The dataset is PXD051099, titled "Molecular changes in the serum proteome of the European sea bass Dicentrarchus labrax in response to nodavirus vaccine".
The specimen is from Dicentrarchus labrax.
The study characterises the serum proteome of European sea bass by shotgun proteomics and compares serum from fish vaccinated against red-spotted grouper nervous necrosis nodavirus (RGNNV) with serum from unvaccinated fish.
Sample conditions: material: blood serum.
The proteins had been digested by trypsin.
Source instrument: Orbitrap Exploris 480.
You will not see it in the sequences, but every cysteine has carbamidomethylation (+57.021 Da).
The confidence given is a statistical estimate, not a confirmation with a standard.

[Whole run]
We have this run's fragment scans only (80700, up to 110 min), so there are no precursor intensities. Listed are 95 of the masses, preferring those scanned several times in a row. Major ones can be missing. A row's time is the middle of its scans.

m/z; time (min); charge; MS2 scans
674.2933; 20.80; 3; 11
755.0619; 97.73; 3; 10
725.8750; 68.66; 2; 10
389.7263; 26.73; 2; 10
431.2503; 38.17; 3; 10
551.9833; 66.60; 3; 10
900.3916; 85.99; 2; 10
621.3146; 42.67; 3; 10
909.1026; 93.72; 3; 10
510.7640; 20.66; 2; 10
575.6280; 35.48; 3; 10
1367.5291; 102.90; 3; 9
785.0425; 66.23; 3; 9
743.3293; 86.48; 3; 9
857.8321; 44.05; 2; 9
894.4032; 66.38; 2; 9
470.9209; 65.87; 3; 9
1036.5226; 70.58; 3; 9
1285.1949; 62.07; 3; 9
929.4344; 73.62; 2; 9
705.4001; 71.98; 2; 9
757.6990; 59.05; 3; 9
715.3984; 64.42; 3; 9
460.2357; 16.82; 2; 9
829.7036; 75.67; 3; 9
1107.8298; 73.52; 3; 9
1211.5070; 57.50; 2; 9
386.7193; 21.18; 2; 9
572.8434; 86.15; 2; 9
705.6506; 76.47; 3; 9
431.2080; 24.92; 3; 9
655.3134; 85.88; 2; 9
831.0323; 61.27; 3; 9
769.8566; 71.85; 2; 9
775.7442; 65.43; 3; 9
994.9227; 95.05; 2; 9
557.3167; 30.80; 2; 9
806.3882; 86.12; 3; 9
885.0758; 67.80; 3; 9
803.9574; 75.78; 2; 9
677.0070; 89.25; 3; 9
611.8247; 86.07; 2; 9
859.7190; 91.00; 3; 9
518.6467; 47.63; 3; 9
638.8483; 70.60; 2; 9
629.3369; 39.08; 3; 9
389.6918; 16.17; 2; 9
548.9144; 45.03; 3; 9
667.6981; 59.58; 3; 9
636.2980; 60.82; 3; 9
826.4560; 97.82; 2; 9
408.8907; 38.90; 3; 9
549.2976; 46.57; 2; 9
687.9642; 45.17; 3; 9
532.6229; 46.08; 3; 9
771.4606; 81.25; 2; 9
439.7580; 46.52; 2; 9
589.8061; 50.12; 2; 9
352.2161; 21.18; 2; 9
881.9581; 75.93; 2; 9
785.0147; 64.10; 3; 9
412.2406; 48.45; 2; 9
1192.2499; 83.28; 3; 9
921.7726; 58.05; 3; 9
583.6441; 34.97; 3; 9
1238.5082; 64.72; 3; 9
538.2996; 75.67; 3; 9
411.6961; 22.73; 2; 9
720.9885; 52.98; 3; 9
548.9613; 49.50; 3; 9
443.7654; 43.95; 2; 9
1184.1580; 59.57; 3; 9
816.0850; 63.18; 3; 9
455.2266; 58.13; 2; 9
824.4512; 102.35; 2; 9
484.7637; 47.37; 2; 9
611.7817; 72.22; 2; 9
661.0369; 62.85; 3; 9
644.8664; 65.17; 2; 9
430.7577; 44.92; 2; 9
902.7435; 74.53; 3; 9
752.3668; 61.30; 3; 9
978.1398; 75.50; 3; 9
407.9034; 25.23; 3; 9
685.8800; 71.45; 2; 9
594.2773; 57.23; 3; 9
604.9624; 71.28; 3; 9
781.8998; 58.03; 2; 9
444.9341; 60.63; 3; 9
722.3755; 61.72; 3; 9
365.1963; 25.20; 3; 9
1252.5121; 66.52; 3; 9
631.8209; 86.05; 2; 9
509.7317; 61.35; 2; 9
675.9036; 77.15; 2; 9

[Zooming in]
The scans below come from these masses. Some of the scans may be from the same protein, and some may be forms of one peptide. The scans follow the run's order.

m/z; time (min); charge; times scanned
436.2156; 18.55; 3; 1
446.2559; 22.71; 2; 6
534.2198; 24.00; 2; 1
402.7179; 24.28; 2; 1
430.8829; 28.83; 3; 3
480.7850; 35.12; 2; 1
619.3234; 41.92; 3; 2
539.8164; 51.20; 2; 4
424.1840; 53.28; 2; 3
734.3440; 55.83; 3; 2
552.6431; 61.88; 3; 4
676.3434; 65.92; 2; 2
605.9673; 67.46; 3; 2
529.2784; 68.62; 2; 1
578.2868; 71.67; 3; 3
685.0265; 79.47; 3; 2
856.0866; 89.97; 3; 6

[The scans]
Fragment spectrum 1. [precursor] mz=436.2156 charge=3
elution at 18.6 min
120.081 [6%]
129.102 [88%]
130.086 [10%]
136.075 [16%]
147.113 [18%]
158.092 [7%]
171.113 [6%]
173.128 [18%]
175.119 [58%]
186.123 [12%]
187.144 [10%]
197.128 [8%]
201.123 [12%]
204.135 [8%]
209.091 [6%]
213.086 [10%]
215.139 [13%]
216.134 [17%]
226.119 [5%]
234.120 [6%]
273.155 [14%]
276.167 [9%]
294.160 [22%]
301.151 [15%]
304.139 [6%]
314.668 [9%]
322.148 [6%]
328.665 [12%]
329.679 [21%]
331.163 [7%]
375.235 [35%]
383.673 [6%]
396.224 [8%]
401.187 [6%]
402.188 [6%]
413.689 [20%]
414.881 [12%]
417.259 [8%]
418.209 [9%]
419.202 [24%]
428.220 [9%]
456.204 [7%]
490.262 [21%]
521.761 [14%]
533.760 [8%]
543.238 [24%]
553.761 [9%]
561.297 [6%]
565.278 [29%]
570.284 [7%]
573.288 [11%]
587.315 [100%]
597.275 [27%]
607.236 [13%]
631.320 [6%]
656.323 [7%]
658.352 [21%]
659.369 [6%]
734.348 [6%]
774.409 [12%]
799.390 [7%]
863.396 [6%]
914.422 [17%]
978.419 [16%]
Possible peptides:
* LSKDEM[Oxidation]PDVTR - 0.99
Protein: LRRCT domain-containing protein (A0A8P4KES8)
Peak labels:
120.081 [6%] (?)
129.102 [88%] (?)
130.086 [10%] (?)
136.075 [16%] (?)
147.113 [18%] (?)
158.092 [7%] (y1-NH3)
171.113 [6%] (?)
173.128 [18%] (a2)
175.119 [58%] (y1)
186.123 [12%] (?)
187.144 [10%] (?)
197.128 [8%] (?)
201.123 [12%] (b2)
204.135 [8%] (?)
209.091 [6%] (?)
213.086 [10%] (?)
215.139 [13%] (?)
216.134 [17%] (?)
226.119 [5%] (?)
234.120 [6%] (?)
273.155 [14%] (?)
276.167 [9%] (y2)
294.160 [22%] (y5++)
301.151 [15%] (?)
304.139 [6%] (?)
314.668 [9%] (?)
322.148 [6%] (?)
328.665 [12%] (?)
329.679 [21%] (?)
331.163 [7%] (int. SKD)
375.235 [35%] (y3)
383.673 [6%] (?)
396.224 [8%] (?)
401.187 [6%] (?)
402.188 [6%] (?)
413.689 [20%] (?)
414.881 [12%] (p-CH4SO+++)
417.259 [8%] (?)
418.209 [9%] (?)
419.202 [24%] (?)
428.220 [9%] (?)
456.204 [7%] (?)
490.262 [21%] (y4)
521.761 [14%] (y9-CH4SO++)
533.760 [8%] (?)
543.238 [24%] (?)
553.761 [9%] (y9++)
561.297 [6%] (?)
565.278 [29%] (y10-CH4SO++)
570.284 [7%] (y5-NH3)
573.288 [11%] (b5)
587.315 [100%] (y5)
597.275 [27%] (y10++)
607.236 [13%] (?)
631.320 [6%] (?)
656.323 [7%] (b6-CH4SO)
658.352 [21%] (?)
659.369 [6%] (?)
734.348 [6%] (y6)
774.409 [12%] (?)
799.390 [7%] (y7-CH4SO)
863.396 [6%] (y7)
914.422 [17%] (y8-CH4SO)
978.419 [16%] (y8)

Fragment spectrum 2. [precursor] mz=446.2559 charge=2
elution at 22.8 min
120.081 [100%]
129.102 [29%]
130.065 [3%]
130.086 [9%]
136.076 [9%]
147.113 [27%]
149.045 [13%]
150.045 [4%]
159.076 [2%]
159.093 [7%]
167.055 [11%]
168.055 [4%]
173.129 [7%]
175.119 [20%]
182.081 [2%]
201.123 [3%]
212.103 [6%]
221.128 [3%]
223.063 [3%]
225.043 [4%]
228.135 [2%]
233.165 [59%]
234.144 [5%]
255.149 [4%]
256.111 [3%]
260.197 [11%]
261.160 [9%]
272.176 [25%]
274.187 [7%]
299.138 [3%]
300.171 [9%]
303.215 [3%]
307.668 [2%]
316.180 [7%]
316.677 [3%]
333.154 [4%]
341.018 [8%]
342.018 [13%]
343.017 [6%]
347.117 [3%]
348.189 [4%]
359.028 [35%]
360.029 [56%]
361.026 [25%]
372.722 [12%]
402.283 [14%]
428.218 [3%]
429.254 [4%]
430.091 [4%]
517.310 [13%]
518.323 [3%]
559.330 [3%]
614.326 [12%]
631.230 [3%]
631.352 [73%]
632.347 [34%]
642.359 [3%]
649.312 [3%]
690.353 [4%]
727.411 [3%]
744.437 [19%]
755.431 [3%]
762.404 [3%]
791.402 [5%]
Possible peptides:
* FINDKVR - 0.65
* IFNDKVR - 0.10
* none of these - 0.25
Peak labels for the first candidate:
120.081 [100%] (immonium F)
129.102 [29%] (?)
130.065 [3%] (?)
130.086 [9%] (?)
136.076 [9%] (?)
147.113 [27%] (?)
149.045 [13%] (?)
150.045 [4%] (?)
159.076 [2%] (?)
159.093 [7%] (?)
167.055 [11%] (?)
168.055 [4%] (?)
173.129 [7%] (?)
175.119 [20%] (y1)
182.081 [2%] (?)
201.123 [3%] (?)
212.103 [6%] (?)
221.128 [3%] (?)
223.063 [3%] (?)
225.043 [4%] (?)
228.135 [2%] (int. IN)
233.165 [59%] (a2)
234.144 [5%] (?)
255.149 [4%] (?)
256.111 [3%] (?)
260.197 [11%] (?)
261.160 [9%] (b2)
272.176 [25%] (?)
274.187 [7%] (y2)
299.138 [3%] (?)
300.171 [9%] (?)
303.215 [3%] (?)
307.668 [2%] (y5-NH3++)
316.180 [7%] (y5++)
316.677 [3%] (?)
333.154 [4%] (?)
341.018 [8%] (?)
342.018 [13%] (?)
343.017 [6%] (?)
347.117 [3%] (?)
348.189 [4%] (?)
359.028 [35%] (?)
360.029 [56%] (?)
361.026 [25%] (?)
372.722 [12%] (y6++)
402.283 [14%] (y3)
428.218 [3%] (?)
429.254 [4%] (?)
430.091 [4%] (?)
517.310 [13%] (y4)
518.323 [3%] (?)
559.330 [3%] (?)
614.326 [12%] (y5-NH3)
631.230 [3%] (?)
631.352 [73%] (y5)
632.347 [34%] (?)
642.359 [3%] (?)
649.312 [3%] (?)
690.353 [4%] (?)
727.411 [3%] (y6-NH3)
744.437 [19%] (y6)
755.431 [3%] (?)
762.404 [3%] (?)
791.402 [5%] (?)

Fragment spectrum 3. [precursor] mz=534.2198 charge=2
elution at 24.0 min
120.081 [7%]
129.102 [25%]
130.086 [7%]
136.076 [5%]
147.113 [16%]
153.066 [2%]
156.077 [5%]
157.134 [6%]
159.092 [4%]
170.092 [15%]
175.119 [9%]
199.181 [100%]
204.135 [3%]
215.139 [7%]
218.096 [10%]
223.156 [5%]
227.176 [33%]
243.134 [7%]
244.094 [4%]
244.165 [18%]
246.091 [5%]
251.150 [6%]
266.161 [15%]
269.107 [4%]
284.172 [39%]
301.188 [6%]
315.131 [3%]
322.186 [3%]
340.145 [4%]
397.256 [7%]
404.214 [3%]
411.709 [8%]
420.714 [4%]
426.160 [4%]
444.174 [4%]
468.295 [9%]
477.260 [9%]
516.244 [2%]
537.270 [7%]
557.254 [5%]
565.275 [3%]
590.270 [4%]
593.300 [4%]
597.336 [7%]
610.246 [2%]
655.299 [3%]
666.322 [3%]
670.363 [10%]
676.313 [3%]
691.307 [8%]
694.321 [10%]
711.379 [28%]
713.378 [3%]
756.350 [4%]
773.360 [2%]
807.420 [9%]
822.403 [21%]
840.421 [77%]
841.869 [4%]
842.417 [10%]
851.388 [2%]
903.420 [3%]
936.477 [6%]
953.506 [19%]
Possible peptides:
* NMMTACDPK - 0.90
Protein: Tubulin beta chain (TUB, E6ZF69)
Peak labels:
120.081 [7%] (?)
129.102 [25%] (y1-H2O)
130.086 [7%] (y1-NH3)
136.076 [5%] (?)
147.113 [16%] (y1)
153.066 [2%] (?)
156.077 [5%] (?)
157.134 [6%] (?)
159.092 [4%] (?)
170.092 [15%] (?)
175.119 [9%] (?)
199.181 [100%] (?)
204.135 [3%] (?)
215.139 [7%] (?)
218.096 [10%] (a2)
223.156 [5%] (?)
227.176 [33%] (?)
243.134 [7%] (?)
244.094 [4%] (?)
244.165 [18%] (y2)
246.091 [5%] (b2)
251.150 [6%] (?)
266.161 [15%] (?)
269.107 [4%] (?)
284.172 [39%] (?)
301.188 [6%] (?)
315.131 [3%] (?)
322.186 [3%] (?)
340.145 [4%] (?)
397.256 [7%] (?)
404.214 [3%] (?)
411.709 [8%] (?)
420.714 [4%] (?)
426.160 [4%] (?)
444.174 [4%] (?)
468.295 [9%] (?)
477.260 [9%] (?)
516.244 [2%] (?)
537.270 [7%] (?)
557.254 [5%] (?)
565.275 [3%] (?)
590.270 [4%] (?)
593.300 [4%] (?)
597.336 [7%] (?)
610.246 [2%] (?)
655.299 [3%] (?)
666.322 [3%] (?)
670.363 [10%] (?)
676.313 [3%] (?)
691.307 [8%] (y6)
694.321 [10%] (?)
711.379 [28%] (?)
713.378 [3%] (?)
756.350 [4%] (?)
773.360 [2%] (?)
807.420 [9%] (?)
822.403 [21%] (?)
840.421 [77%] (?)
841.869 [4%] (?)
842.417 [10%] (?)
851.388 [2%] (?)
903.420 [3%] (?)
936.477 [6%] (?)
953.506 [19%] (?)

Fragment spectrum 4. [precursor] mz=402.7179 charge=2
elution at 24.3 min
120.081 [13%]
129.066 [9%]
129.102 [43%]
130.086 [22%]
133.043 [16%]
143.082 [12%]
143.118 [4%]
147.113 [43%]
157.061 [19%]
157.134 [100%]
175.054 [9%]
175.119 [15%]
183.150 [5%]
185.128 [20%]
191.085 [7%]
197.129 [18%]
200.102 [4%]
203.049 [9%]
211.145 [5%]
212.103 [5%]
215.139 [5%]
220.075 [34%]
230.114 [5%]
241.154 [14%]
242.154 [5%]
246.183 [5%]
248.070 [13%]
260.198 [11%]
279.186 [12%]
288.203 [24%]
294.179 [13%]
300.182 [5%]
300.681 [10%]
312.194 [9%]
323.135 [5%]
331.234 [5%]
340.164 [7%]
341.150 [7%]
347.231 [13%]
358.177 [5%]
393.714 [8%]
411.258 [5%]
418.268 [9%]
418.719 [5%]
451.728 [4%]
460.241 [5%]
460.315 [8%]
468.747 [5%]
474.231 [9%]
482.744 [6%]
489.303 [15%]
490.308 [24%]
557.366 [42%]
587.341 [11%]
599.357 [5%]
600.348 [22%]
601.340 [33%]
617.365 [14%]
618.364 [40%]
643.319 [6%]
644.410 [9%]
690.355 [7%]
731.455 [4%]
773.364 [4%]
Possible peptides:
* CSPLTVK - 0.99
Protein: LRRCT domain-containing protein (A0A8P4KES8)
Peak labels:
120.081 [13%] (?)
129.066 [9%] (?)
129.102 [43%] (y1-H2O)
130.086 [22%] (y1-NH3)
133.043 [16%] (a1)
143.082 [12%] (?)
143.118 [4%] (?)
147.113 [43%] (y1)
157.061 [19%] (?)
157.134 [100%] (?)
175.054 [9%] (?)
175.119 [15%] (?)
183.150 [5%] (?)
185.128 [20%] (?)
191.085 [7%] (?)
197.129 [18%] (?)
200.102 [4%] (?)
203.049 [9%] (?)
211.145 [5%] (?)
212.103 [5%] (?)
215.139 [5%] (?)
220.075 [34%] (a2)
230.114 [5%] (?)
241.154 [14%] (?)
242.154 [5%] (?)
246.183 [5%] (y2)
248.070 [13%] (b2)
260.198 [11%] (?)
279.186 [12%] (y5++)
288.203 [24%] (?)
294.179 [13%] (?)
300.182 [5%] (?)
300.681 [10%] (?)
312.194 [9%] (int. PLT)
323.135 [5%] (?)
331.234 [5%] (?)
340.164 [7%] (?)
341.150 [7%] (?)
347.231 [13%] (y3)
358.177 [5%] (?)
393.714 [8%] (p-H2O++)
411.258 [5%] (int. PLTV)
418.268 [9%] (?)
418.719 [5%] (?)
451.728 [4%] (?)
460.241 [5%] (?)
460.315 [8%] (y4)
468.747 [5%] (?)
474.231 [9%] (?)
482.744 [6%] (?)
489.303 [15%] (?)
490.308 [24%] (?)
557.366 [42%] (y5)
587.341 [11%] (?)
599.357 [5%] (?)
600.348 [22%] (?)
601.340 [33%] (?)
617.365 [14%] (?)
618.364 [40%] (?)
643.319 [6%] (?)
644.410 [9%] (y6)
690.355 [7%] (?)
731.455 [4%] (?)
773.364 [4%] (?)
Likely interfering peptide: ALQASALK (2+), giving b2 = 185.128, y2 = 260.198, y3 = 331.234, y4 = 418.268, y5 = 489.303, y6 = 617.365

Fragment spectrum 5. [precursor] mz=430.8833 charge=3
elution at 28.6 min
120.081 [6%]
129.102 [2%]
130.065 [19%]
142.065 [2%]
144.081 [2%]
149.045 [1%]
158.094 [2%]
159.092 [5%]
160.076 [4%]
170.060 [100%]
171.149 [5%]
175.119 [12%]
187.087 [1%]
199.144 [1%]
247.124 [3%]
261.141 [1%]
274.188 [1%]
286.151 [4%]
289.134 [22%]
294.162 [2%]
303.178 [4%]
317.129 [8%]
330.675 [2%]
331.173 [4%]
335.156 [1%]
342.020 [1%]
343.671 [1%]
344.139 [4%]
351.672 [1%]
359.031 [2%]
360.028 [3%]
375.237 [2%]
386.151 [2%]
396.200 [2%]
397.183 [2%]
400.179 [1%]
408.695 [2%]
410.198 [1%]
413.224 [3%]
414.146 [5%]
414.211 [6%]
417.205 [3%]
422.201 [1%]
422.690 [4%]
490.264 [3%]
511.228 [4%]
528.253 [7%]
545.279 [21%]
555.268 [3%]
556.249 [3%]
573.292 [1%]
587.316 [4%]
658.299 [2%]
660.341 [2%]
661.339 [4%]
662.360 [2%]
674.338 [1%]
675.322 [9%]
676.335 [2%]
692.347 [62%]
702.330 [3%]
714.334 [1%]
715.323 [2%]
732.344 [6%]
Compared with scan 1, the neutral mass is about 16.00 Da lighter. The peaks in common include scan 1's b5, y1, y3, y4, y5 and y5++.
Possible peptides:
* LSKDEMPDVTR - 0.90
Protein: LRRCT domain-containing protein (A0A8P4KES8)
Peak labels:
120.081 [6%] (?)
129.102 [2%] (?)
130.065 [19%] (?)
142.065 [2%] (?)
144.081 [2%] (?)
149.045 [1%] (?)
158.094 [2%] (y1-NH3)
159.092 [5%] (?)
160.076 [4%] (?)
170.060 [100%] (?)
171.149 [5%] (?)
175.119 [12%] (y1)
187.087 [1%] (?)
199.144 [1%] (?)
247.124 [3%] (?)
261.141 [1%] (?)
274.188 [1%] (?)
286.151 [4%] (?)
289.134 [22%] (?)
294.162 [2%] (y5++)
303.178 [4%] (?)
317.129 [8%] (?)
330.675 [2%] (?)
331.173 [4%] (?)
335.156 [1%] (?)
342.020 [1%] (?)
343.671 [1%] (?)
344.139 [4%] (?)
351.672 [1%] (?)
359.031 [2%] (?)
360.028 [3%] (?)
375.237 [2%] (y3)
386.151 [2%] (?)
396.200 [2%] (?)
397.183 [2%] (?)
400.179 [1%] (?)
408.695 [2%] (?)
410.198 [1%] (?)
413.224 [3%] (?)
414.146 [5%] (?)
414.211 [6%] (?)
417.205 [3%] (?)
422.201 [1%] (?)
422.690 [4%] (?)
490.264 [3%] (y4)
511.228 [4%] (?)
528.253 [7%] (?)
545.279 [21%] (?)
555.268 [3%] (?)
556.249 [3%] (?)
573.292 [1%] (b5)
587.316 [4%] (y5)
658.299 [2%] (?)
660.341 [2%] (?)
661.339 [4%] (?)
662.360 [2%] (?)
674.338 [1%] (?)
675.322 [9%] (?)
676.335 [2%] (?)
692.347 [62%] (?)
702.330 [3%] (?)
714.334 [1%] (?)
715.323 [2%] (?)
732.344 [6%] (?)

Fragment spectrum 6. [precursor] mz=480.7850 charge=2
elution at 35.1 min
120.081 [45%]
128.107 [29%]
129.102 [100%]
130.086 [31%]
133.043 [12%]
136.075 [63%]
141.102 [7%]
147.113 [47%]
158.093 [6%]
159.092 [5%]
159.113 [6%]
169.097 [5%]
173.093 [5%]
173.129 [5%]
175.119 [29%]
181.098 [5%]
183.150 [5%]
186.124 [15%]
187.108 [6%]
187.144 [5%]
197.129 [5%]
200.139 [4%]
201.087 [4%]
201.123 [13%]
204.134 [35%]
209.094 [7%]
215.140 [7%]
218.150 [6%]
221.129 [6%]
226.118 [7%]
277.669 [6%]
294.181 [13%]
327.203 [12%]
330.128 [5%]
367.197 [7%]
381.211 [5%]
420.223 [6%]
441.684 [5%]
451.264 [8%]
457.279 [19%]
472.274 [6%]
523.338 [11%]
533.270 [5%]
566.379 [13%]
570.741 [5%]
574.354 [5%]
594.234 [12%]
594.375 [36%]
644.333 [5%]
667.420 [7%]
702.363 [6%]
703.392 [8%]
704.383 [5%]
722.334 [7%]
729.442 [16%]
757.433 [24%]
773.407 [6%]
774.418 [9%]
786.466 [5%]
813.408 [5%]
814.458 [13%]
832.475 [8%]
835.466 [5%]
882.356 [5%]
Possible peptides: no confident match

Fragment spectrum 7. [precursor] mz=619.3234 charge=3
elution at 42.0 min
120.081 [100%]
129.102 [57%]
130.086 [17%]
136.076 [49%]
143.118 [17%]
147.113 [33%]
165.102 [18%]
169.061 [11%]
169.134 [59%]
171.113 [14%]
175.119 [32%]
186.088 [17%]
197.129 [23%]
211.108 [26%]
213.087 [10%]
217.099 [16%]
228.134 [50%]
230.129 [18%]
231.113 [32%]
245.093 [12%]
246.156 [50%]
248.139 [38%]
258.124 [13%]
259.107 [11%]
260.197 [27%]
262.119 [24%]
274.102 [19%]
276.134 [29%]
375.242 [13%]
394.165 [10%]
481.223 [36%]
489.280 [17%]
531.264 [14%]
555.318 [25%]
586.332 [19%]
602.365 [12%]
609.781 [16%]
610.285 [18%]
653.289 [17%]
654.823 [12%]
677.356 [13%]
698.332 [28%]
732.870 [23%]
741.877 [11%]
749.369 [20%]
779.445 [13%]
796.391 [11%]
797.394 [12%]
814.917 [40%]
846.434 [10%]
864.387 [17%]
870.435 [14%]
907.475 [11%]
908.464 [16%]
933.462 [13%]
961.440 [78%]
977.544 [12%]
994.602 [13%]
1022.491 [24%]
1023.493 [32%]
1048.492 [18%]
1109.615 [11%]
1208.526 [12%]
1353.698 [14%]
Possible peptides:
* VQFQEDDGGIKEHILK - 0.90
Protein: LRRCT domain-containing protein (A0A8P4KES8)
Peak labels:
120.081 [100%] (immonium F)
129.102 [57%] (y1-H2O)
130.086 [17%] (y1-NH3)
136.076 [49%] (?)
143.118 [17%] (?)
147.113 [33%] (y1)
165.102 [18%] (?)
169.061 [11%] (?)
169.134 [59%] (?)
171.113 [14%] (?)
175.119 [32%] (?)
186.088 [17%] (?)
197.129 [23%] (?)
211.108 [26%] (b2-NH3)
213.087 [10%] (?)
217.099 [16%] (?)
228.134 [50%] (b2)
230.129 [18%] (?)
231.113 [32%] (?)
245.093 [12%] (?)
246.156 [50%] (?)
248.139 [38%] (?)
258.124 [13%] (?)
259.107 [11%] (?)
260.197 [27%] (y2)
262.119 [24%] (?)
274.102 [19%] (?)
276.134 [29%] (?)
375.242 [13%] (?)
394.165 [10%] (?)
481.223 [36%] (?)
489.280 [17%] (?)
531.264 [14%] (?)
555.318 [25%] (y10++)
586.332 [19%] (?)
602.365 [12%] (?)
609.781 [16%] (?)
610.285 [18%] (?)
653.289 [17%] (?)
654.823 [12%] (?)
677.356 [13%] (y12++)
698.332 [28%] (?)
732.870 [23%] (y13-NH3++)
741.877 [11%] (?)
749.369 [20%] (?)
779.445 [13%] (?)
796.391 [11%] (?)
797.394 [12%] (?)
814.917 [40%] (y14++)
846.434 [10%] (?)
864.387 [17%] (?)
870.435 [14%] (y15-NH3++)
907.475 [11%] (?)
908.464 [16%] (?)
933.462 [13%] (?)
961.440 [78%] (?)
977.544 [12%] (?)
994.602 [13%] (y9)
1022.491 [24%] (?)
1023.493 [32%] (?)
1048.492 [18%] (?)
1109.615 [11%] (?)
1208.526 [12%] (?)
1353.698 [14%] (y12)

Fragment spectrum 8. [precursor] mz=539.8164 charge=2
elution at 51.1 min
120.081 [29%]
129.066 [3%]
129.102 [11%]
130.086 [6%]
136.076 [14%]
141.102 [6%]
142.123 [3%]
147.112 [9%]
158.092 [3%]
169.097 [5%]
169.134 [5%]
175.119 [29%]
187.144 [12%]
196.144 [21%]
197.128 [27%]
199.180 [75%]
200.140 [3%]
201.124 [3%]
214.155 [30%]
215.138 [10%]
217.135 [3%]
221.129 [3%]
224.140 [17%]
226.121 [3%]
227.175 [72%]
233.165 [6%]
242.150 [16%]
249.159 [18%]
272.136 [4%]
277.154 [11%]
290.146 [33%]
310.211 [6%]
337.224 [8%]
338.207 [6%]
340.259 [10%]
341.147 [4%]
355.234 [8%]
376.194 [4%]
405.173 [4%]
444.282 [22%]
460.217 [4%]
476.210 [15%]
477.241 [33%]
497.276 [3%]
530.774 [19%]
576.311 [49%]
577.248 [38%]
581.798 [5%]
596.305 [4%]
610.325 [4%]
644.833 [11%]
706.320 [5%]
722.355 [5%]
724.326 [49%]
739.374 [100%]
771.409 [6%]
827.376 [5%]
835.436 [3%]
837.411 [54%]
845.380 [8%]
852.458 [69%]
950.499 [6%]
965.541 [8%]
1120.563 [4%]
Possible peptides:
* LLIYVTSNR - 0.99
Protein: Ig-like domain-containing protein (A0A8C4FCP3)
Peak labels:
120.081 [29%] (?)
129.066 [3%] (?)
129.102 [11%] (?)
130.086 [6%] (?)
136.076 [14%] (immonium Y)
141.102 [6%] (?)
142.123 [3%] (?)
147.112 [9%] (?)
158.092 [3%] (y1-NH3)
169.097 [5%] (?)
169.134 [5%] (?)
175.119 [29%] (y1)
187.144 [12%] (?)
196.144 [21%] (?)
197.128 [27%] (?)
199.180 [75%] (a2)
200.140 [3%] (?)
201.124 [3%] (int. VT)
214.155 [30%] (?)
215.138 [10%] (?)
217.135 [3%] (?)
221.129 [3%] (?)
224.140 [17%] (?)
226.121 [3%] (?)
227.175 [72%] (b2)
233.165 [6%] (?)
242.150 [16%] (?)
249.159 [18%] (int. IY-CO)
272.136 [4%] (y2-NH3)
277.154 [11%] (int. IY)
290.146 [33%] (?)
310.211 [6%] (?)
337.224 [8%] (?)
338.207 [6%] (?)
340.259 [10%] (b3)
341.147 [4%] (?)
355.234 [8%] (?)
376.194 [4%] (y3)
405.173 [4%] (?)
444.282 [22%] (?)
460.217 [4%] (y4-NH3)
476.210 [15%] (?)
477.241 [33%] (y4)
497.276 [3%] (?)
530.774 [19%] (?)
576.311 [49%] (y5)
577.248 [38%] (?)
581.798 [5%] (?)
596.305 [4%] (?)
610.325 [4%] (?)
644.833 [11%] (?)
706.320 [5%] (?)
722.355 [5%] (?)
724.326 [49%] (?)
739.374 [100%] (y6)
771.409 [6%] (?)
827.376 [5%] (?)
835.436 [3%] (y7-NH3)
837.411 [54%] (?)
845.380 [8%] (?)
852.458 [69%] (y7)
950.499 [6%] (?)
965.541 [8%] (y8)
1120.563 [4%] (?)
Likely interfering peptide: QLLFTADDR (2+), giving b2 = 242.150, y2 = 290.146, b3 = 355.234, y3 = 405.173, y4 = 476.210, y6 = 724.326, y7 = 837.411, y8 = 950.499

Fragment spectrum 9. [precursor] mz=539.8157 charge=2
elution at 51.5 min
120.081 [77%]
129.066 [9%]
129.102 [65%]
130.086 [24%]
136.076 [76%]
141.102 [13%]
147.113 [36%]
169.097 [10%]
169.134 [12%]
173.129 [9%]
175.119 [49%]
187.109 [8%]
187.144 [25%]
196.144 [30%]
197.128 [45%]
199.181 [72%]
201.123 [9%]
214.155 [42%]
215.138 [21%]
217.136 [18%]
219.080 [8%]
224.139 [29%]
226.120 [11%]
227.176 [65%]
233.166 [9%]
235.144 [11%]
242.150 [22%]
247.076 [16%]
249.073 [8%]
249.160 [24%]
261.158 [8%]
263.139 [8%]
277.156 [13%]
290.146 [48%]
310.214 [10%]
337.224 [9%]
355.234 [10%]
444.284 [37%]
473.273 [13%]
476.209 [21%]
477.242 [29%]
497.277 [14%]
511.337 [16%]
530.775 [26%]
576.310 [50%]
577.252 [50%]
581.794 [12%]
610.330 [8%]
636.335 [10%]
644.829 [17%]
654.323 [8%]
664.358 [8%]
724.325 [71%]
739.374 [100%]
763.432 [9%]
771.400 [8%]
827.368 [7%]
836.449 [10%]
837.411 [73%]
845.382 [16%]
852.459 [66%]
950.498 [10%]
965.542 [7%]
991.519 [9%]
The same precursor as scan 8 and at about the same time. Shared peaks include that scan's b2, y1, y4, y5, y6, y7 and y8.
Possible peptides:
* LLIYVTSNR - 0.99
Protein: Ig-like domain-containing protein (A0A8C4FCP3)
Peak labels:
120.081 [77%] (?)
129.066 [9%] (?)
129.102 [65%] (?)
130.086 [24%] (?)
136.076 [76%] (immonium Y)
141.102 [13%] (?)
147.113 [36%] (?)
169.097 [10%] (?)
169.134 [12%] (?)
173.129 [9%] (?)
175.119 [49%] (y1)
187.109 [8%] (?)
187.144 [25%] (?)
196.144 [30%] (?)
197.128 [45%] (?)
199.181 [72%] (a2)
201.123 [9%] (?)
214.155 [42%] (?)
215.138 [21%] (?)
217.136 [18%] (?)
219.080 [8%] (?)
224.139 [29%] (?)
226.120 [11%] (?)
227.176 [65%] (b2)
233.166 [9%] (?)
235.144 [11%] (?)
242.150 [22%] (?)
247.076 [16%] (?)
249.073 [8%] (?)
249.160 [24%] (?)
261.158 [8%] (?)
263.139 [8%] (?)
277.156 [13%] (?)
290.146 [48%] (?)
310.214 [10%] (?)
337.224 [9%] (?)
355.234 [10%] (?)
444.284 [37%] (?)
473.273 [13%] (?)
476.209 [21%] (?)
477.242 [29%] (y4)
497.277 [14%] (?)
511.337 [16%] (?)
530.775 [26%] (?)
576.310 [50%] (y5)
577.252 [50%] (?)
581.794 [12%] (?)
610.330 [8%] (?)
636.335 [10%] (?)
644.829 [17%] (?)
654.323 [8%] (?)
664.358 [8%] (?)
724.325 [71%] (?)
739.374 [100%] (y6)
763.432 [9%] (?)
771.400 [8%] (?)
827.368 [7%] (?)
836.449 [10%] (?)
837.411 [73%] (?)
845.382 [16%] (?)
852.459 [66%] (y7)
950.498 [10%] (?)
965.542 [7%] (y8)
991.519 [9%] (?)
Likely interfering peptide: QLLFTADDR (2+), giving b2 = 242.150, y2 = 290.146, b3 = 355.234, y4 = 476.209, y6 = 724.325, y7 = 837.411, y8 = 950.498

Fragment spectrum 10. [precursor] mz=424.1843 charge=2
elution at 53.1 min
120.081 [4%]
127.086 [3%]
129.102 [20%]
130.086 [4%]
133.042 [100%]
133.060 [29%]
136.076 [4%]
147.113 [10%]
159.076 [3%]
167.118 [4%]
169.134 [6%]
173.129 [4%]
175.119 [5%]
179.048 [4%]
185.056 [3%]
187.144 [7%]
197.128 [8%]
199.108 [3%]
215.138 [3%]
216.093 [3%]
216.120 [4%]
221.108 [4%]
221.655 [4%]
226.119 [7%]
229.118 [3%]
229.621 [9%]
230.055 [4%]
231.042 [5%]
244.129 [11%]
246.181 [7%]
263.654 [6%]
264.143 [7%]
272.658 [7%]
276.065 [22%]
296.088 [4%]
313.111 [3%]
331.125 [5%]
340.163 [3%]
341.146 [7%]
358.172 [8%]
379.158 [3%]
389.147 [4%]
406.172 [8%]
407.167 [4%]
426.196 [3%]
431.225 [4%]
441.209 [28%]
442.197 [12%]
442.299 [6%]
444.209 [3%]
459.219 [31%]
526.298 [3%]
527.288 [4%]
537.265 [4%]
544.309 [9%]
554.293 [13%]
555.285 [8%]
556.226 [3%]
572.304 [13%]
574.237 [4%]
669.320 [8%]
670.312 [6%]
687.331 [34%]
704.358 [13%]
Possible peptides: not identified

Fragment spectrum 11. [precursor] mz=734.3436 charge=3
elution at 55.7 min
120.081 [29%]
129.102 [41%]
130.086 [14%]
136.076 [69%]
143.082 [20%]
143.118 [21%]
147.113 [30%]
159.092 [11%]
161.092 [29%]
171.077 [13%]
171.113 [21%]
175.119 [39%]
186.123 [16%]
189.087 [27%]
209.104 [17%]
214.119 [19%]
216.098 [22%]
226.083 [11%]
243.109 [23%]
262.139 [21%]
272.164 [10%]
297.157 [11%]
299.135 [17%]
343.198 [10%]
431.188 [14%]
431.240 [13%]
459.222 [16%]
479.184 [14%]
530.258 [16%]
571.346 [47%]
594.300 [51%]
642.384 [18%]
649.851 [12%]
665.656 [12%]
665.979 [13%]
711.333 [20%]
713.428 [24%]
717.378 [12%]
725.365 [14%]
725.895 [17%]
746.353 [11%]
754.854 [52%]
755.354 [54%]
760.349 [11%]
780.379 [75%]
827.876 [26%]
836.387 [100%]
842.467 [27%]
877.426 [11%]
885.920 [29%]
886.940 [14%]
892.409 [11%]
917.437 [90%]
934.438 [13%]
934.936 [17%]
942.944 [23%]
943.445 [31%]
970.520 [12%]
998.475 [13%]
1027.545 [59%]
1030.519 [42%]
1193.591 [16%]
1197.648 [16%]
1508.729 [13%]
Possible peptides:
* TSQNVYSNNYLHWYQQR - 0.99
Protein: Ig-like domain-containing protein (A0A8C4FCP3)
Peak labels:
120.081 [29%] (?)
129.102 [41%] (?)
130.086 [14%] (?)
136.076 [69%] (immonium Y)
143.082 [20%] (?)
143.118 [21%] (?)
147.113 [30%] (?)
159.092 [11%] (immonium W)
161.092 [29%] (a2)
171.077 [13%] (b2-H2O)
171.113 [21%] (?)
175.119 [39%] (y1)
186.123 [16%] (int. NV-CO)
189.087 [27%] (b2)
209.104 [17%] (?)
214.119 [19%] (int. NV)
216.098 [22%] (int. SQ)
226.083 [11%] (?)
243.109 [23%] (int. QN)
262.139 [21%] (?)
272.164 [10%] (?)
297.157 [11%] (?)
299.135 [17%] (b3-H2O)
343.198 [10%] (?)
431.188 [14%] (b4)
431.240 [13%] (y3)
459.222 [16%] (y6++)
479.184 [14%] (?)
530.258 [16%] (b5)
571.346 [47%] (?)
594.300 [51%] (y4)
642.384 [18%] (?)
649.851 [12%] (?)
665.656 [12%] (?)
665.979 [13%] (?)
711.333 [20%] (b12++)
713.428 [24%] (?)
717.378 [12%] (?)
725.365 [14%] (?)
725.895 [17%] (?)
746.353 [11%] (?)
754.854 [52%] (y11++)
755.354 [54%] (y11++ 13C)
760.349 [11%] (?)
780.379 [75%] (y5)
827.876 [26%] (y12-NH3++)
836.387 [100%] (y12++)
842.467 [27%] (?)
877.426 [11%] (?)
885.920 [29%] (y13++)
886.940 [14%] (?)
892.409 [11%] (?)
917.437 [90%] (y6)
934.438 [13%] (?)
934.936 [17%] (?)
942.944 [23%] (y14++)
943.445 [31%] (y14++ 13C)
970.520 [12%] (?)
998.475 [13%] (?)
1027.545 [59%] (?)
1030.519 [42%] (y7)
1193.591 [16%] (y8)
1197.648 [16%] (?)
1508.729 [13%] (?)
Likely interfering peptide: VATGLGQEAAPLVDK (2+), giving y1 = 147.113, b2 = 171.113, y2 = 262.139, y5 = 571.346, y6 = 642.384, y8 = 842.467, y9 = 970.520, y10 = 1027.545, y12 = 1197.648

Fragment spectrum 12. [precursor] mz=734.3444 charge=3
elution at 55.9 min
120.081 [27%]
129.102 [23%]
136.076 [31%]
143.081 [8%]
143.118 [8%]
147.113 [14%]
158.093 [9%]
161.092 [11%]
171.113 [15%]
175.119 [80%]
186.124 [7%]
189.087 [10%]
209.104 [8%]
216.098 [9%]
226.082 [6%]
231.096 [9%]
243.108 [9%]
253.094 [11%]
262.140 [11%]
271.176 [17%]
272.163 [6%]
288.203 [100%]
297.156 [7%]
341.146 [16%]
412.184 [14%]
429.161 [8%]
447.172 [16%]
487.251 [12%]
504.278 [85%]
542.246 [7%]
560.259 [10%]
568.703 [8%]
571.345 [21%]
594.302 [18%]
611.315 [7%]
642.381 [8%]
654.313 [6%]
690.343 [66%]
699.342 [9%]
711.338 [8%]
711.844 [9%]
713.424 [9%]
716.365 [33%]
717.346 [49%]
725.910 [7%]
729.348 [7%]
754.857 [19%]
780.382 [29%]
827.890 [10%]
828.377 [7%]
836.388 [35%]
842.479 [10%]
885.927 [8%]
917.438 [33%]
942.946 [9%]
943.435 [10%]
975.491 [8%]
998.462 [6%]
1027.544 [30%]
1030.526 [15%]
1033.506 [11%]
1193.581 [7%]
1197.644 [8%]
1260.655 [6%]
Same precursor as scan 11 and at about the same time. The peaks in common include scan 11's y5, y6, y7, y8, y11++, y12++, y13++ and y14++.
Possible peptides:
* TSQNVYSNNYLHWYQQR - 0.99
Protein: Ig-like domain-containing protein (A0A8C4FCP3)
Peak labels:
120.081 [27%] (?)
129.102 [23%] (?)
136.076 [31%] (immonium Y)
143.081 [8%] (?)
143.118 [8%] (?)
147.113 [14%] (?)
158.093 [9%] (y1-NH3)
161.092 [11%] (a2)
171.113 [15%] (?)
175.119 [80%] (y1)
186.124 [7%] (?)
189.087 [10%] (b2)
209.104 [8%] (?)
216.098 [9%] (?)
226.082 [6%] (?)
231.096 [9%] (?)
243.108 [9%] (?)
253.094 [11%] (?)
262.140 [11%] (?)
271.176 [17%] (?)
272.163 [6%] (?)
288.203 [100%] (?)
297.156 [7%] (?)
341.146 [16%] (?)
412.184 [14%] (?)
429.161 [8%] (?)
447.172 [16%] (?)
487.251 [12%] (?)
504.278 [85%] (?)
542.246 [7%] (?)
560.259 [10%] (?)
568.703 [8%] (?)
571.345 [21%] (?)
594.302 [18%] (y4)
611.315 [7%] (?)
642.381 [8%] (?)
654.313 [6%] (y9++)
690.343 [66%] (?)
699.342 [9%] (?)
711.338 [8%] (?)
711.844 [9%] (?)
713.424 [9%] (?)
716.365 [33%] (?)
717.346 [49%] (?)
725.910 [7%] (?)
729.348 [7%] (?)
754.857 [19%] (y11++)
780.382 [29%] (y5)
827.890 [10%] (?)
828.377 [7%] (?)
836.388 [35%] (y12++)
842.479 [10%] (?)
885.927 [8%] (y13++)
917.438 [33%] (y6)
942.946 [9%] (y14++)
943.435 [10%] (?)
975.491 [8%] (?)
998.462 [6%] (y15-NH3++)
1027.544 [30%] (?)
1030.526 [15%] (y7)
1033.506 [11%] (?)
1193.581 [7%] (y8)
1197.644 [8%] (?)
1260.655 [6%] (?)
Likely interfering peptide: VATGLGQEAAPLVDK (2+), giving y1 = 147.113, b2 = 171.113, y2 = 262.140, b3 = 272.163, y5 = 571.345, y6 = 642.381, y7 = 713.424, y10 = 1027.544, y12 = 1197.644

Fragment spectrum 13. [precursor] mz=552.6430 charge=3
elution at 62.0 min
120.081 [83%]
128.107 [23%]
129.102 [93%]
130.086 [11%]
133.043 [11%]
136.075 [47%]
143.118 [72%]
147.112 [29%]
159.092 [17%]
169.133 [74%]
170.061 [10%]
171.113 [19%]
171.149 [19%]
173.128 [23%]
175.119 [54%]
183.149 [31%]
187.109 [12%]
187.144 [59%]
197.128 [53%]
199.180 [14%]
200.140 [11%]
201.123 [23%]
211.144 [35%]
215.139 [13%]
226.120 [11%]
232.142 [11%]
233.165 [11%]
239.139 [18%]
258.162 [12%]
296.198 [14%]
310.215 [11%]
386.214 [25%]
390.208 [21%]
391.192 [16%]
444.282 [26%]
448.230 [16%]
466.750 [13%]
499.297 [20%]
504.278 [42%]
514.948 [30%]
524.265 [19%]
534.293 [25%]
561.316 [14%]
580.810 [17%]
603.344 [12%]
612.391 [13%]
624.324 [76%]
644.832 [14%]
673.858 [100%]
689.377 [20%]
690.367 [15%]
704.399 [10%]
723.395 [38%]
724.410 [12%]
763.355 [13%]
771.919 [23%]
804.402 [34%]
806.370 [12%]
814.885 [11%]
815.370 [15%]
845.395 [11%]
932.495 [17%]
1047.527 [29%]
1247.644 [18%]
Possible peptides:
* LPVVSIDKDQLLCR - 0.99
Protein: LRRCT domain-containing protein (A0A8P4KES8)
Peak labels:
120.081 [83%] (?)
128.107 [23%] (?)
129.102 [93%] (?)
130.086 [11%] (?)
133.043 [11%] (immonium C(cam))
136.075 [47%] (?)
143.118 [72%] (?)
147.112 [29%] (?)
159.092 [17%] (?)
169.133 [74%] (?)
170.061 [10%] (?)
171.113 [19%] (?)
171.149 [19%] (?)
173.128 [23%] (?)
175.119 [54%] (y1)
183.149 [31%] (a2)
187.109 [12%] (?)
187.144 [59%] (?)
197.128 [53%] (?)
199.180 [14%] (?)
200.140 [11%] (?)
201.123 [23%] (?)
211.144 [35%] (b2)
215.139 [13%] (?)
226.120 [11%] (?)
232.142 [11%] (?)
233.165 [11%] (?)
239.139 [18%] (?)
258.162 [12%] (?)
296.198 [14%] (int. PVV)
310.215 [11%] (b3)
386.214 [25%] (?)
390.208 [21%] (?)
391.192 [16%] (?)
444.282 [26%] (?)
448.230 [16%] (y3)
466.750 [13%] (y7++)
499.297 [20%] (?)
504.278 [42%] (?)
514.948 [30%] (y13+++)
524.265 [19%] (y8++)
534.293 [25%] (?)
561.316 [14%] (y4)
580.810 [17%] (y9++)
603.344 [12%] (?)
612.391 [13%] (?)
624.324 [76%] (y10++)
644.832 [14%] (?)
673.858 [100%] (y11++)
689.377 [20%] (y5)
690.367 [15%] (?)
704.399 [10%] (?)
723.395 [38%] (y12++)
724.410 [12%] (?)
763.355 [13%] (?)
771.919 [23%] (y13++)
804.402 [34%] (y6)
806.370 [12%] (?)
814.885 [11%] (?)
815.370 [15%] (?)
845.395 [11%] (?)
932.495 [17%] (y7)
1047.527 [29%] (y8)
1247.644 [18%] (y10)

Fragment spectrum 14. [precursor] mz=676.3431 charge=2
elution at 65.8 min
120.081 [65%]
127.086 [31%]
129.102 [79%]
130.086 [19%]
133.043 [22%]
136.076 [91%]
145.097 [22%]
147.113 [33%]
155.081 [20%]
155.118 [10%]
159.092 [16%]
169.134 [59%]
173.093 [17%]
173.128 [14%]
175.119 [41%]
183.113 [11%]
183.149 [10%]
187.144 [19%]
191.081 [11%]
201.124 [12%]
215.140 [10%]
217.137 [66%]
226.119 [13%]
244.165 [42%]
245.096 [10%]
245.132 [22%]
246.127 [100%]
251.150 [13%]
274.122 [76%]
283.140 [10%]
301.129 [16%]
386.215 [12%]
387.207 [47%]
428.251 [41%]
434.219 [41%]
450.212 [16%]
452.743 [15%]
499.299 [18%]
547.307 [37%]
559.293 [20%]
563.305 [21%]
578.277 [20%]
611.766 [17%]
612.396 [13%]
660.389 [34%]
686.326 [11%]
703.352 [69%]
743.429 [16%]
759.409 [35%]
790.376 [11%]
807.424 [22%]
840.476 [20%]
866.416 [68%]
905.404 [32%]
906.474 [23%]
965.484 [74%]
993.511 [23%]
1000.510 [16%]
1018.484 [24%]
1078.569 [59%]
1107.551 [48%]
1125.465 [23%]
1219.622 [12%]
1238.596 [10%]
Possible peptides:
* IMNSFSIMPSPK - 0.99
Protein: Tubulin beta chain (TUB, E6ZF69)
Peak labels:
120.081 [65%] (immonium F)
127.086 [31%] (?)
129.102 [79%] (y1-H2O)
130.086 [19%] (y1-NH3)
133.043 [22%] (?)
136.076 [91%] (?)
145.097 [22%] (?)
147.113 [33%] (y1)
155.081 [20%] (?)
155.118 [10%] (?)
159.092 [16%] (?)
169.134 [59%] (?)
173.093 [17%] (?)
173.128 [14%] (?)
175.119 [41%] (?)
183.113 [11%] (?)
183.149 [10%] (?)
187.144 [19%] (?)
191.081 [11%] (?)
201.124 [12%] (?)
215.140 [10%] (?)
217.137 [66%] (a2)
226.119 [13%] (?)
244.165 [42%] (y2)
245.096 [10%] (?)
245.132 [22%] (b2)
246.127 [100%] (?)
251.150 [13%] (?)
274.122 [76%] (?)
283.140 [10%] (?)
301.129 [16%] (?)
386.215 [12%] (?)
387.207 [47%] (?)
428.251 [41%] (y4)
434.219 [41%] (?)
450.212 [16%] (?)
452.743 [15%] (?)
499.299 [18%] (?)
547.307 [37%] (?)
559.293 [20%] (y5)
563.305 [21%] (?)
578.277 [20%] (?)
611.766 [17%] (?)
612.396 [13%] (?)
660.389 [34%] (?)
686.326 [11%] (?)
703.352 [69%] (?)
743.429 [16%] (?)
759.409 [35%] (y7)
790.376 [11%] (?)
807.424 [22%] (?)
840.476 [20%] (?)
866.416 [68%] (?)
905.404 [32%] (?)
906.474 [23%] (y8)
965.484 [74%] (?)
993.511 [23%] (y9)
1000.510 [16%] (?)
1018.484 [24%] (?)
1078.569 [59%] (?)
1107.551 [48%] (y10)
1125.465 [23%] (?)
1219.622 [12%] (?)
1238.596 [10%] (y11)
Likely interfering peptide: GPQYYHYESPM[Oxidation]ILAMGR (3+), giving b2 = 155.081, y1 = 175.119, b3 = 283.140, y4 = 434.219, y5 = 547.307, y6 = 660.389, y7 = 807.424, b9 = 1125.465

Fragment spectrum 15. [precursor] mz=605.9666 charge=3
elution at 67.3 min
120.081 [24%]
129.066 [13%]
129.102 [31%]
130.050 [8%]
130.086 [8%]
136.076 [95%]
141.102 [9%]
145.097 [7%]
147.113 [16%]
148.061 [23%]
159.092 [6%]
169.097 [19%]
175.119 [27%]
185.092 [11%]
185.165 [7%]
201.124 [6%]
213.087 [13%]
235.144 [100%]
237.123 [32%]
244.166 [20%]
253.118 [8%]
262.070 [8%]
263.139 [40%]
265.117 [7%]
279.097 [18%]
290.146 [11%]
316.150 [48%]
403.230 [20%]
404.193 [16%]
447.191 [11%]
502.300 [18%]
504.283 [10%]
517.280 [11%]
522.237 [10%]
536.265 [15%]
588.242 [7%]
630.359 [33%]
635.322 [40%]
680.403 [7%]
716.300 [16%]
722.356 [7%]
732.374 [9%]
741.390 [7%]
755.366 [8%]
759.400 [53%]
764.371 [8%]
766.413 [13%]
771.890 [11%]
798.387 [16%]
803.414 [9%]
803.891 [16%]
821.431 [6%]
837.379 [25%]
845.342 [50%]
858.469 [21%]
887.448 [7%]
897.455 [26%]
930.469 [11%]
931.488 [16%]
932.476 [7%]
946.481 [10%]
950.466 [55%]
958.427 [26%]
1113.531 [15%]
Possible peptides:
* GHYTEGAELVEQVIDR - 0.99
Protein: Tubulin beta chain (TUB, E6ZF69)
Peak labels:
120.081 [24%] (?)
129.066 [13%] (?)
129.102 [31%] (?)
130.050 [8%] (?)
130.086 [8%] (?)
136.076 [95%] (immonium Y)
141.102 [9%] (?)
145.097 [7%] (?)
147.113 [16%] (?)
148.061 [23%] (?)
159.092 [6%] (?)
169.097 [19%] (?)
175.119 [27%] (y1)
185.092 [11%] (?)
185.165 [7%] (?)
201.124 [6%] (?)
213.087 [13%] (?)
235.144 [100%] (?)
237.123 [32%] (?)
244.166 [20%] (?)
253.118 [8%] (?)
262.070 [8%] (?)
263.139 [40%] (?)
265.117 [7%] (?)
279.097 [18%] (?)
290.146 [11%] (y2)
316.150 [48%] (?)
403.230 [20%] (y3)
404.193 [16%] (?)
447.191 [11%] (?)
502.300 [18%] (y4)
504.283 [10%] (?)
517.280 [11%] (?)
522.237 [10%] (?)
536.265 [15%] (?)
588.242 [7%] (b5)
630.359 [33%] (y5)
635.322 [40%] (?)
680.403 [7%] (?)
716.300 [16%] (b7)
722.356 [7%] (?)
732.374 [9%] (?)
741.390 [7%] (y6-H2O)
755.366 [8%] (b14-NH3++)
759.400 [53%] (y6)
764.371 [8%] (?)
766.413 [13%] (?)
771.890 [11%] (?)
798.387 [16%] (?)
803.414 [9%] (?)
803.891 [16%] (?)
821.431 [6%] (?)
837.379 [25%] (?)
845.342 [50%] (b8)
858.469 [21%] (y7)
887.448 [7%] (?)
897.455 [26%] (?)
930.469 [11%] (?)
931.488 [16%] (?)
932.476 [7%] (?)
946.481 [10%] (?)
950.466 [55%] (?)
958.427 [26%] (b9)
1113.531 [15%] (?)
Likely interfering peptide: VYLDKFMPAE (2+), giving y1 = 148.061, b2 = 263.139, y3 = 316.150, y4 = 447.191, y6 = 722.356, b6 = 766.413, y7 = 837.379, b7 = 897.455, y8 = 950.466, y9 = 1113.531

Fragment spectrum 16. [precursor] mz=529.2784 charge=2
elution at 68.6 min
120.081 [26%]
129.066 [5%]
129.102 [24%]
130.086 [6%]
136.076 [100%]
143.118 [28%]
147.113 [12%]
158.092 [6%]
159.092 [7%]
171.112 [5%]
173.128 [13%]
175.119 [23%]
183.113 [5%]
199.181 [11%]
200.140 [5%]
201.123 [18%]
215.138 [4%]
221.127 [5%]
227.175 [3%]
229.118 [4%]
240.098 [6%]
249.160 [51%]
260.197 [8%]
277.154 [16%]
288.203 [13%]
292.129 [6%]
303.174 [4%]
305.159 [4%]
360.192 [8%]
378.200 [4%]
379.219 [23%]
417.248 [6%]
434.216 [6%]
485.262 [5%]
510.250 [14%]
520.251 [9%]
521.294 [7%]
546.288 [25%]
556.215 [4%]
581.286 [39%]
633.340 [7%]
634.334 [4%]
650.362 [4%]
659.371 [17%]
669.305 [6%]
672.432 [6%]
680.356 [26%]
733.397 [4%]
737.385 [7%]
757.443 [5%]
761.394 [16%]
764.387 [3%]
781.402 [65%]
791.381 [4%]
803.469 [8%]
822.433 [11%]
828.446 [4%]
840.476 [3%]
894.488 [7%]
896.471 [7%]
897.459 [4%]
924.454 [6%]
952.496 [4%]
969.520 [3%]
Possible peptides:
* YLTVAGMFR - 0.99
Protein: Tubulin beta chain (TUB, E6ZF69)
Peak labels:
120.081 [26%] (immonium F)
129.066 [5%] (int. AG)
129.102 [24%] (?)
130.086 [6%] (?)
136.076 [100%] (immonium Y)
143.118 [28%] (int. VA-CO)
147.113 [12%] (?)
158.092 [6%] (y1-NH3)
159.092 [7%] (?)
171.112 [5%] (int. VA)
173.128 [13%] (int. TV-CO)
175.119 [23%] (y1)
183.113 [5%] (int. TV-H2O)
199.181 [11%] (?)
200.140 [5%] (?)
201.123 [18%] (int. TV)
215.138 [4%] (int. LT)
221.127 [5%] (?)
227.175 [3%] (?)
229.118 [4%] (?)
240.098 [6%] (?)
249.160 [51%] (a2)
260.197 [8%] (?)
277.154 [16%] (b2)
288.203 [13%] (?)
292.129 [6%] (?)
303.174 [4%] (?)
305.159 [4%] (y2-NH3)
360.192 [8%] (b3-H2O)
378.200 [4%] (b3)
379.219 [23%] (?)
417.248 [6%] (?)
434.216 [6%] (?)
485.262 [5%] (?)
510.250 [14%] (y4)
520.251 [9%] (?)
521.294 [7%] (?)
546.288 [25%] (?)
556.215 [4%] (?)
581.286 [39%] (y5)
633.340 [7%] (?)
634.334 [4%] (?)
650.362 [4%] (?)
659.371 [17%] (?)
669.305 [6%] (?)
672.432 [6%] (?)
680.356 [26%] (y6)
733.397 [4%] (?)
737.385 [7%] (?)
757.443 [5%] (?)
761.394 [16%] (?)
764.387 [3%] (?)
781.402 [65%] (y7)
791.381 [4%] (?)
803.469 [8%] (?)
822.433 [11%] (?)
828.446 [4%] (?)
840.476 [3%] (?)
894.488 [7%] (y8)
896.471 [7%] (?)
897.459 [4%] (?)
924.454 [6%] (?)
952.496 [4%] (?)
969.520 [3%] (?)
Likely interfering peptide: TFRDLQYLEELR (3+), giving y2 = 288.203, y3 = 417.248, b4 = 520.251, y4 = 546.288, b5 = 633.340, y5 = 659.371, b6 = 761.394, y6 = 822.433, b7 = 924.454

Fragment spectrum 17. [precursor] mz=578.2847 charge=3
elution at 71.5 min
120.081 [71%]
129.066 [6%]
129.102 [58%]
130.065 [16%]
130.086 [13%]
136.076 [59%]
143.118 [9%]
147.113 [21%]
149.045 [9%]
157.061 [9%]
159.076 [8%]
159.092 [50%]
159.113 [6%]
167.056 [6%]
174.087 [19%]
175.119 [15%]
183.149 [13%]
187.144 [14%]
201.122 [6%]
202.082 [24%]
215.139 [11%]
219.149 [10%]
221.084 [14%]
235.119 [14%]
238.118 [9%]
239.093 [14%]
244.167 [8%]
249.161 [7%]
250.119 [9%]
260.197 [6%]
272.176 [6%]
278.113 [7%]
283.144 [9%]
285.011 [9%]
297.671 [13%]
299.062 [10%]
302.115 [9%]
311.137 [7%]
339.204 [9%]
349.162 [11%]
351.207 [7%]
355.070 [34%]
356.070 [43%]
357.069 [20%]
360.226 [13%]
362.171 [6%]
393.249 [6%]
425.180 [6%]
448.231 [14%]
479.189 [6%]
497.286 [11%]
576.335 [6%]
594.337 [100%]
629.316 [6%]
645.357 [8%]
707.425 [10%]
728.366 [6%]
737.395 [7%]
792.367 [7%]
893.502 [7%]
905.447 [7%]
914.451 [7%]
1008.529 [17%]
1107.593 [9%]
Possible peptides:
* NSNYFVDWIPHNVK - 0.99
Protein: Tubulin beta chain (TUB, E6ZF69)
Peak labels:
120.081 [71%] (immonium F)
129.066 [6%] (?)
129.102 [58%] (y1-H2O)
130.065 [16%] (?)
130.086 [13%] (y1-NH3)
136.076 [59%] (immonium Y)
143.118 [9%] (?)
147.113 [21%] (y1)
149.045 [9%] (?)
157.061 [9%] (?)
159.076 [8%] (?)
159.092 [50%] (immonium W)
159.113 [6%] (?)
167.056 [6%] (?)
174.087 [19%] (a2)
175.119 [15%] (?)
183.149 [13%] (?)
187.144 [14%] (?)
201.122 [6%] (?)
202.082 [24%] (b2)
215.139 [11%] (?)
219.149 [10%] (?)
221.084 [14%] (?)
235.119 [14%] (int. PH)
238.118 [9%] (?)
239.093 [14%] (?)
244.167 [8%] (?)
249.161 [7%] (?)
250.119 [9%] (int. NY-CO)
260.197 [6%] (?)
272.176 [6%] (?)
278.113 [7%] (int. NY)
283.144 [9%] (int. YF-CO)
285.011 [9%] (?)
297.671 [13%] (y5++)
299.062 [10%] (?)
302.115 [9%] (int. DW)
311.137 [7%] (int. YF)
339.204 [9%] (?)
349.162 [11%] (int. PHN)
351.207 [7%] (?)
355.070 [34%] (?)
356.070 [43%] (?)
357.069 [20%] (?)
360.226 [13%] (y3)
362.171 [6%] (int. FVD)
393.249 [6%] (?)
425.180 [6%] (int. NYF)
448.231 [14%] (int. PHNV)
479.189 [6%] (b4)
497.286 [11%] (y4)
576.335 [6%] (?)
594.337 [100%] (y5)
629.316 [6%] (?)
645.357 [8%] (?)
707.425 [10%] (y6)
728.366 [6%] (?)
737.395 [7%] (?)
792.367 [7%] (?)
893.502 [7%] (y7)
905.447 [7%] (?)
914.451 [7%] (?)
1008.529 [17%] (y8)
1107.593 [9%] (y9)

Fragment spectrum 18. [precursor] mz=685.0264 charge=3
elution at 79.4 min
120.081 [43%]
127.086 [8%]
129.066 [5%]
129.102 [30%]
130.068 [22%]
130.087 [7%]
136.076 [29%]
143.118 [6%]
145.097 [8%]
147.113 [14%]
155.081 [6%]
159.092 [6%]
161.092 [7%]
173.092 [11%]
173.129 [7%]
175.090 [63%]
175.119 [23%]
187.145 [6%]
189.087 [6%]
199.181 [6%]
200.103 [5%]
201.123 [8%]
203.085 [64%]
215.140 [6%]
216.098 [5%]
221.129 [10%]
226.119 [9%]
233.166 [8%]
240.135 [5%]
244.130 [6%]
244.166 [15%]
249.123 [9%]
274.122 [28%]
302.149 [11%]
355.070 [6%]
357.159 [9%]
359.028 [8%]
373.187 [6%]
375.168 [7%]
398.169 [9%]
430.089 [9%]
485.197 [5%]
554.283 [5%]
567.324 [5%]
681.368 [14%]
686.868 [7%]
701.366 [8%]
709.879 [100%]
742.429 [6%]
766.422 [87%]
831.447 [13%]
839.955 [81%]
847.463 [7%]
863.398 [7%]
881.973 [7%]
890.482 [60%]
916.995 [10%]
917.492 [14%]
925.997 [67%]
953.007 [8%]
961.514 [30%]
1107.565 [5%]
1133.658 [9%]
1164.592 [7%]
Possible peptides:
* MAATFIGNNTAIQEIFRR - 0.99
Protein: Tubulin beta chain (TUB, E6ZF69)
Peak labels:
120.081 [43%] (immonium F)
127.086 [8%] (?)
129.066 [5%] (?)
129.102 [30%] (?)
130.068 [22%] (?)
130.087 [7%] (?)
136.076 [29%] (?)
143.118 [6%] (?)
145.097 [8%] (int. AT-CO)
147.113 [14%] (?)
155.081 [6%] (int. AT-H2O)
159.092 [6%] (?)
161.092 [7%] (?)
173.092 [11%] (int. AT)
173.129 [7%] (?)
175.090 [63%] (a2)
175.119 [23%] (y1)
187.145 [6%] (?)
189.087 [6%] (?)
199.181 [6%] (?)
200.103 [5%] (?)
201.123 [8%] (?)
203.085 [64%] (b2)
215.140 [6%] (?)
216.098 [5%] (int. NT)
221.129 [10%] (int. TF-CO)
226.119 [9%] (int. AAT-H2O)
233.166 [8%] (?)
240.135 [5%] (?)
244.130 [6%] (int. AAT)
244.166 [15%] (?)
249.123 [9%] (int. TF)
274.122 [28%] (b3)
302.149 [11%] (?)
355.070 [6%] (?)
357.159 [9%] (b4-H2O)
359.028 [8%] (?)
373.187 [6%] (?)
375.168 [7%] (b4)
398.169 [9%] (?)
430.089 [9%] (?)
485.197 [5%] (?)
554.283 [5%] (?)
567.324 [5%] (y9++)
681.368 [14%] (y11++)
686.868 [7%] (?)
701.366 [8%] (y12-NH3++)
709.879 [100%] (y12++)
742.429 [6%] (?)
766.422 [87%] (y13++)
831.447 [13%] (y6-NH3)
839.955 [81%] (y14++)
847.463 [7%] (?)
863.398 [7%] (?)
881.973 [7%] (y15-NH3++)
890.482 [60%] (y15++)
916.995 [10%] (y16-H2O++)
917.492 [14%] (y16-NH3++)
925.997 [67%] (y16++)
953.007 [8%] (y17-NH3++)
961.514 [30%] (y17++)
1107.565 [5%] (?)
1133.658 [9%] (?)
1164.592 [7%] (?)

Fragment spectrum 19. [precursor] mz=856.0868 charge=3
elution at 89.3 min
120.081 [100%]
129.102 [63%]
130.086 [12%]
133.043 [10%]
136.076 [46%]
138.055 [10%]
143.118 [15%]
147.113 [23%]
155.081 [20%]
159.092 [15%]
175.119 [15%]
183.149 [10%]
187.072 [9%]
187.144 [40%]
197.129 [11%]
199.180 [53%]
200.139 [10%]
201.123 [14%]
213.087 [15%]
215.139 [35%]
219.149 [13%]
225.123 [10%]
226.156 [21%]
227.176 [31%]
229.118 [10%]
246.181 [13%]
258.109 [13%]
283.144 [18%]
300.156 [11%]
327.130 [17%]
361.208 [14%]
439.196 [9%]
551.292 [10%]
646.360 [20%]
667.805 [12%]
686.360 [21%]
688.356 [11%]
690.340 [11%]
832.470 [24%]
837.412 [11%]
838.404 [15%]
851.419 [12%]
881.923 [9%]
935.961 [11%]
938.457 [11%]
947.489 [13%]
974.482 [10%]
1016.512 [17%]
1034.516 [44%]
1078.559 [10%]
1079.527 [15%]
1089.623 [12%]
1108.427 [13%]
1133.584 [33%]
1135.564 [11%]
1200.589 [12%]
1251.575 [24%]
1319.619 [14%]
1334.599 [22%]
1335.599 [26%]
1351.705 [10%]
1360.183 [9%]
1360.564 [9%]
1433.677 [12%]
Possible peptides: unidentified

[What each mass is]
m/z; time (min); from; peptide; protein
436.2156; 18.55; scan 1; LSKDEM[Oxidation]PDVTR; LRRCT domain-containing protein (A0A8P4KES8)
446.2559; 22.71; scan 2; FINDKVR (uncertain); -
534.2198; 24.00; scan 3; NMMTACDPK; TUB
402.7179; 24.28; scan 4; CSPLTVK; LRRCT domain-containing protein (A0A8P4KES8)
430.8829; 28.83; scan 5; LSKDEMPDVTR; LRRCT domain-containing protein (A0A8P4KES8)
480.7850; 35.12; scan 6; not assigned; -
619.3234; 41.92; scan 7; VQFQEDDGGIKEHILK; LRRCT domain-containing protein (A0A8P4KES8)
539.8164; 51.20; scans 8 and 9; LLIYVTSNR; Ig-like domain-containing protein (A0A8C4FCP3)
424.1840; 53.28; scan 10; not assigned; -
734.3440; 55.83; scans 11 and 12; TSQNVYSNNYLHWYQQR; Ig-like domain-containing protein (A0A8C4FCP3)
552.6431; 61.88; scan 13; LPVVSIDKDQLLCR; LRRCT domain-containing protein (A0A8P4KES8)
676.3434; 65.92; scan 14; IMNSFSIMPSPK; TUB
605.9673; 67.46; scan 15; GHYTEGAELVEQVIDR; TUB
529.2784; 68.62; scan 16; YLTVAGMFR; TUB
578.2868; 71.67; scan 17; NSNYFVDWIPHNVK; TUB
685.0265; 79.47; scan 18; MAATFIGNNTAIQEIFRR; TUB
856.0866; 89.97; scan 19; not assigned; -

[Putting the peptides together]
- Scans 1, 4, 5, 7 and 13: 4 peptides of LRRCT domain-containing protein (A0A8P4KES8). These scans cover residues 414-438 and 457-479 of its 494 residues.
- Scans 3, 14, 15, 16, 17 and 18: 6 peptides of Tubulin beta chain (TUB, E6ZF69). These scans cover residues 104-119, 163-174, 298-306, 310-318, 337-350 and 363-380 of its 471 residues.
- Scans 8, 9, 11 and 12: 2 peptides of Ig-like domain-containing protein (A0A8C4FCP3). These scans cover residues 46-62 and 69-77 of its 121 residues.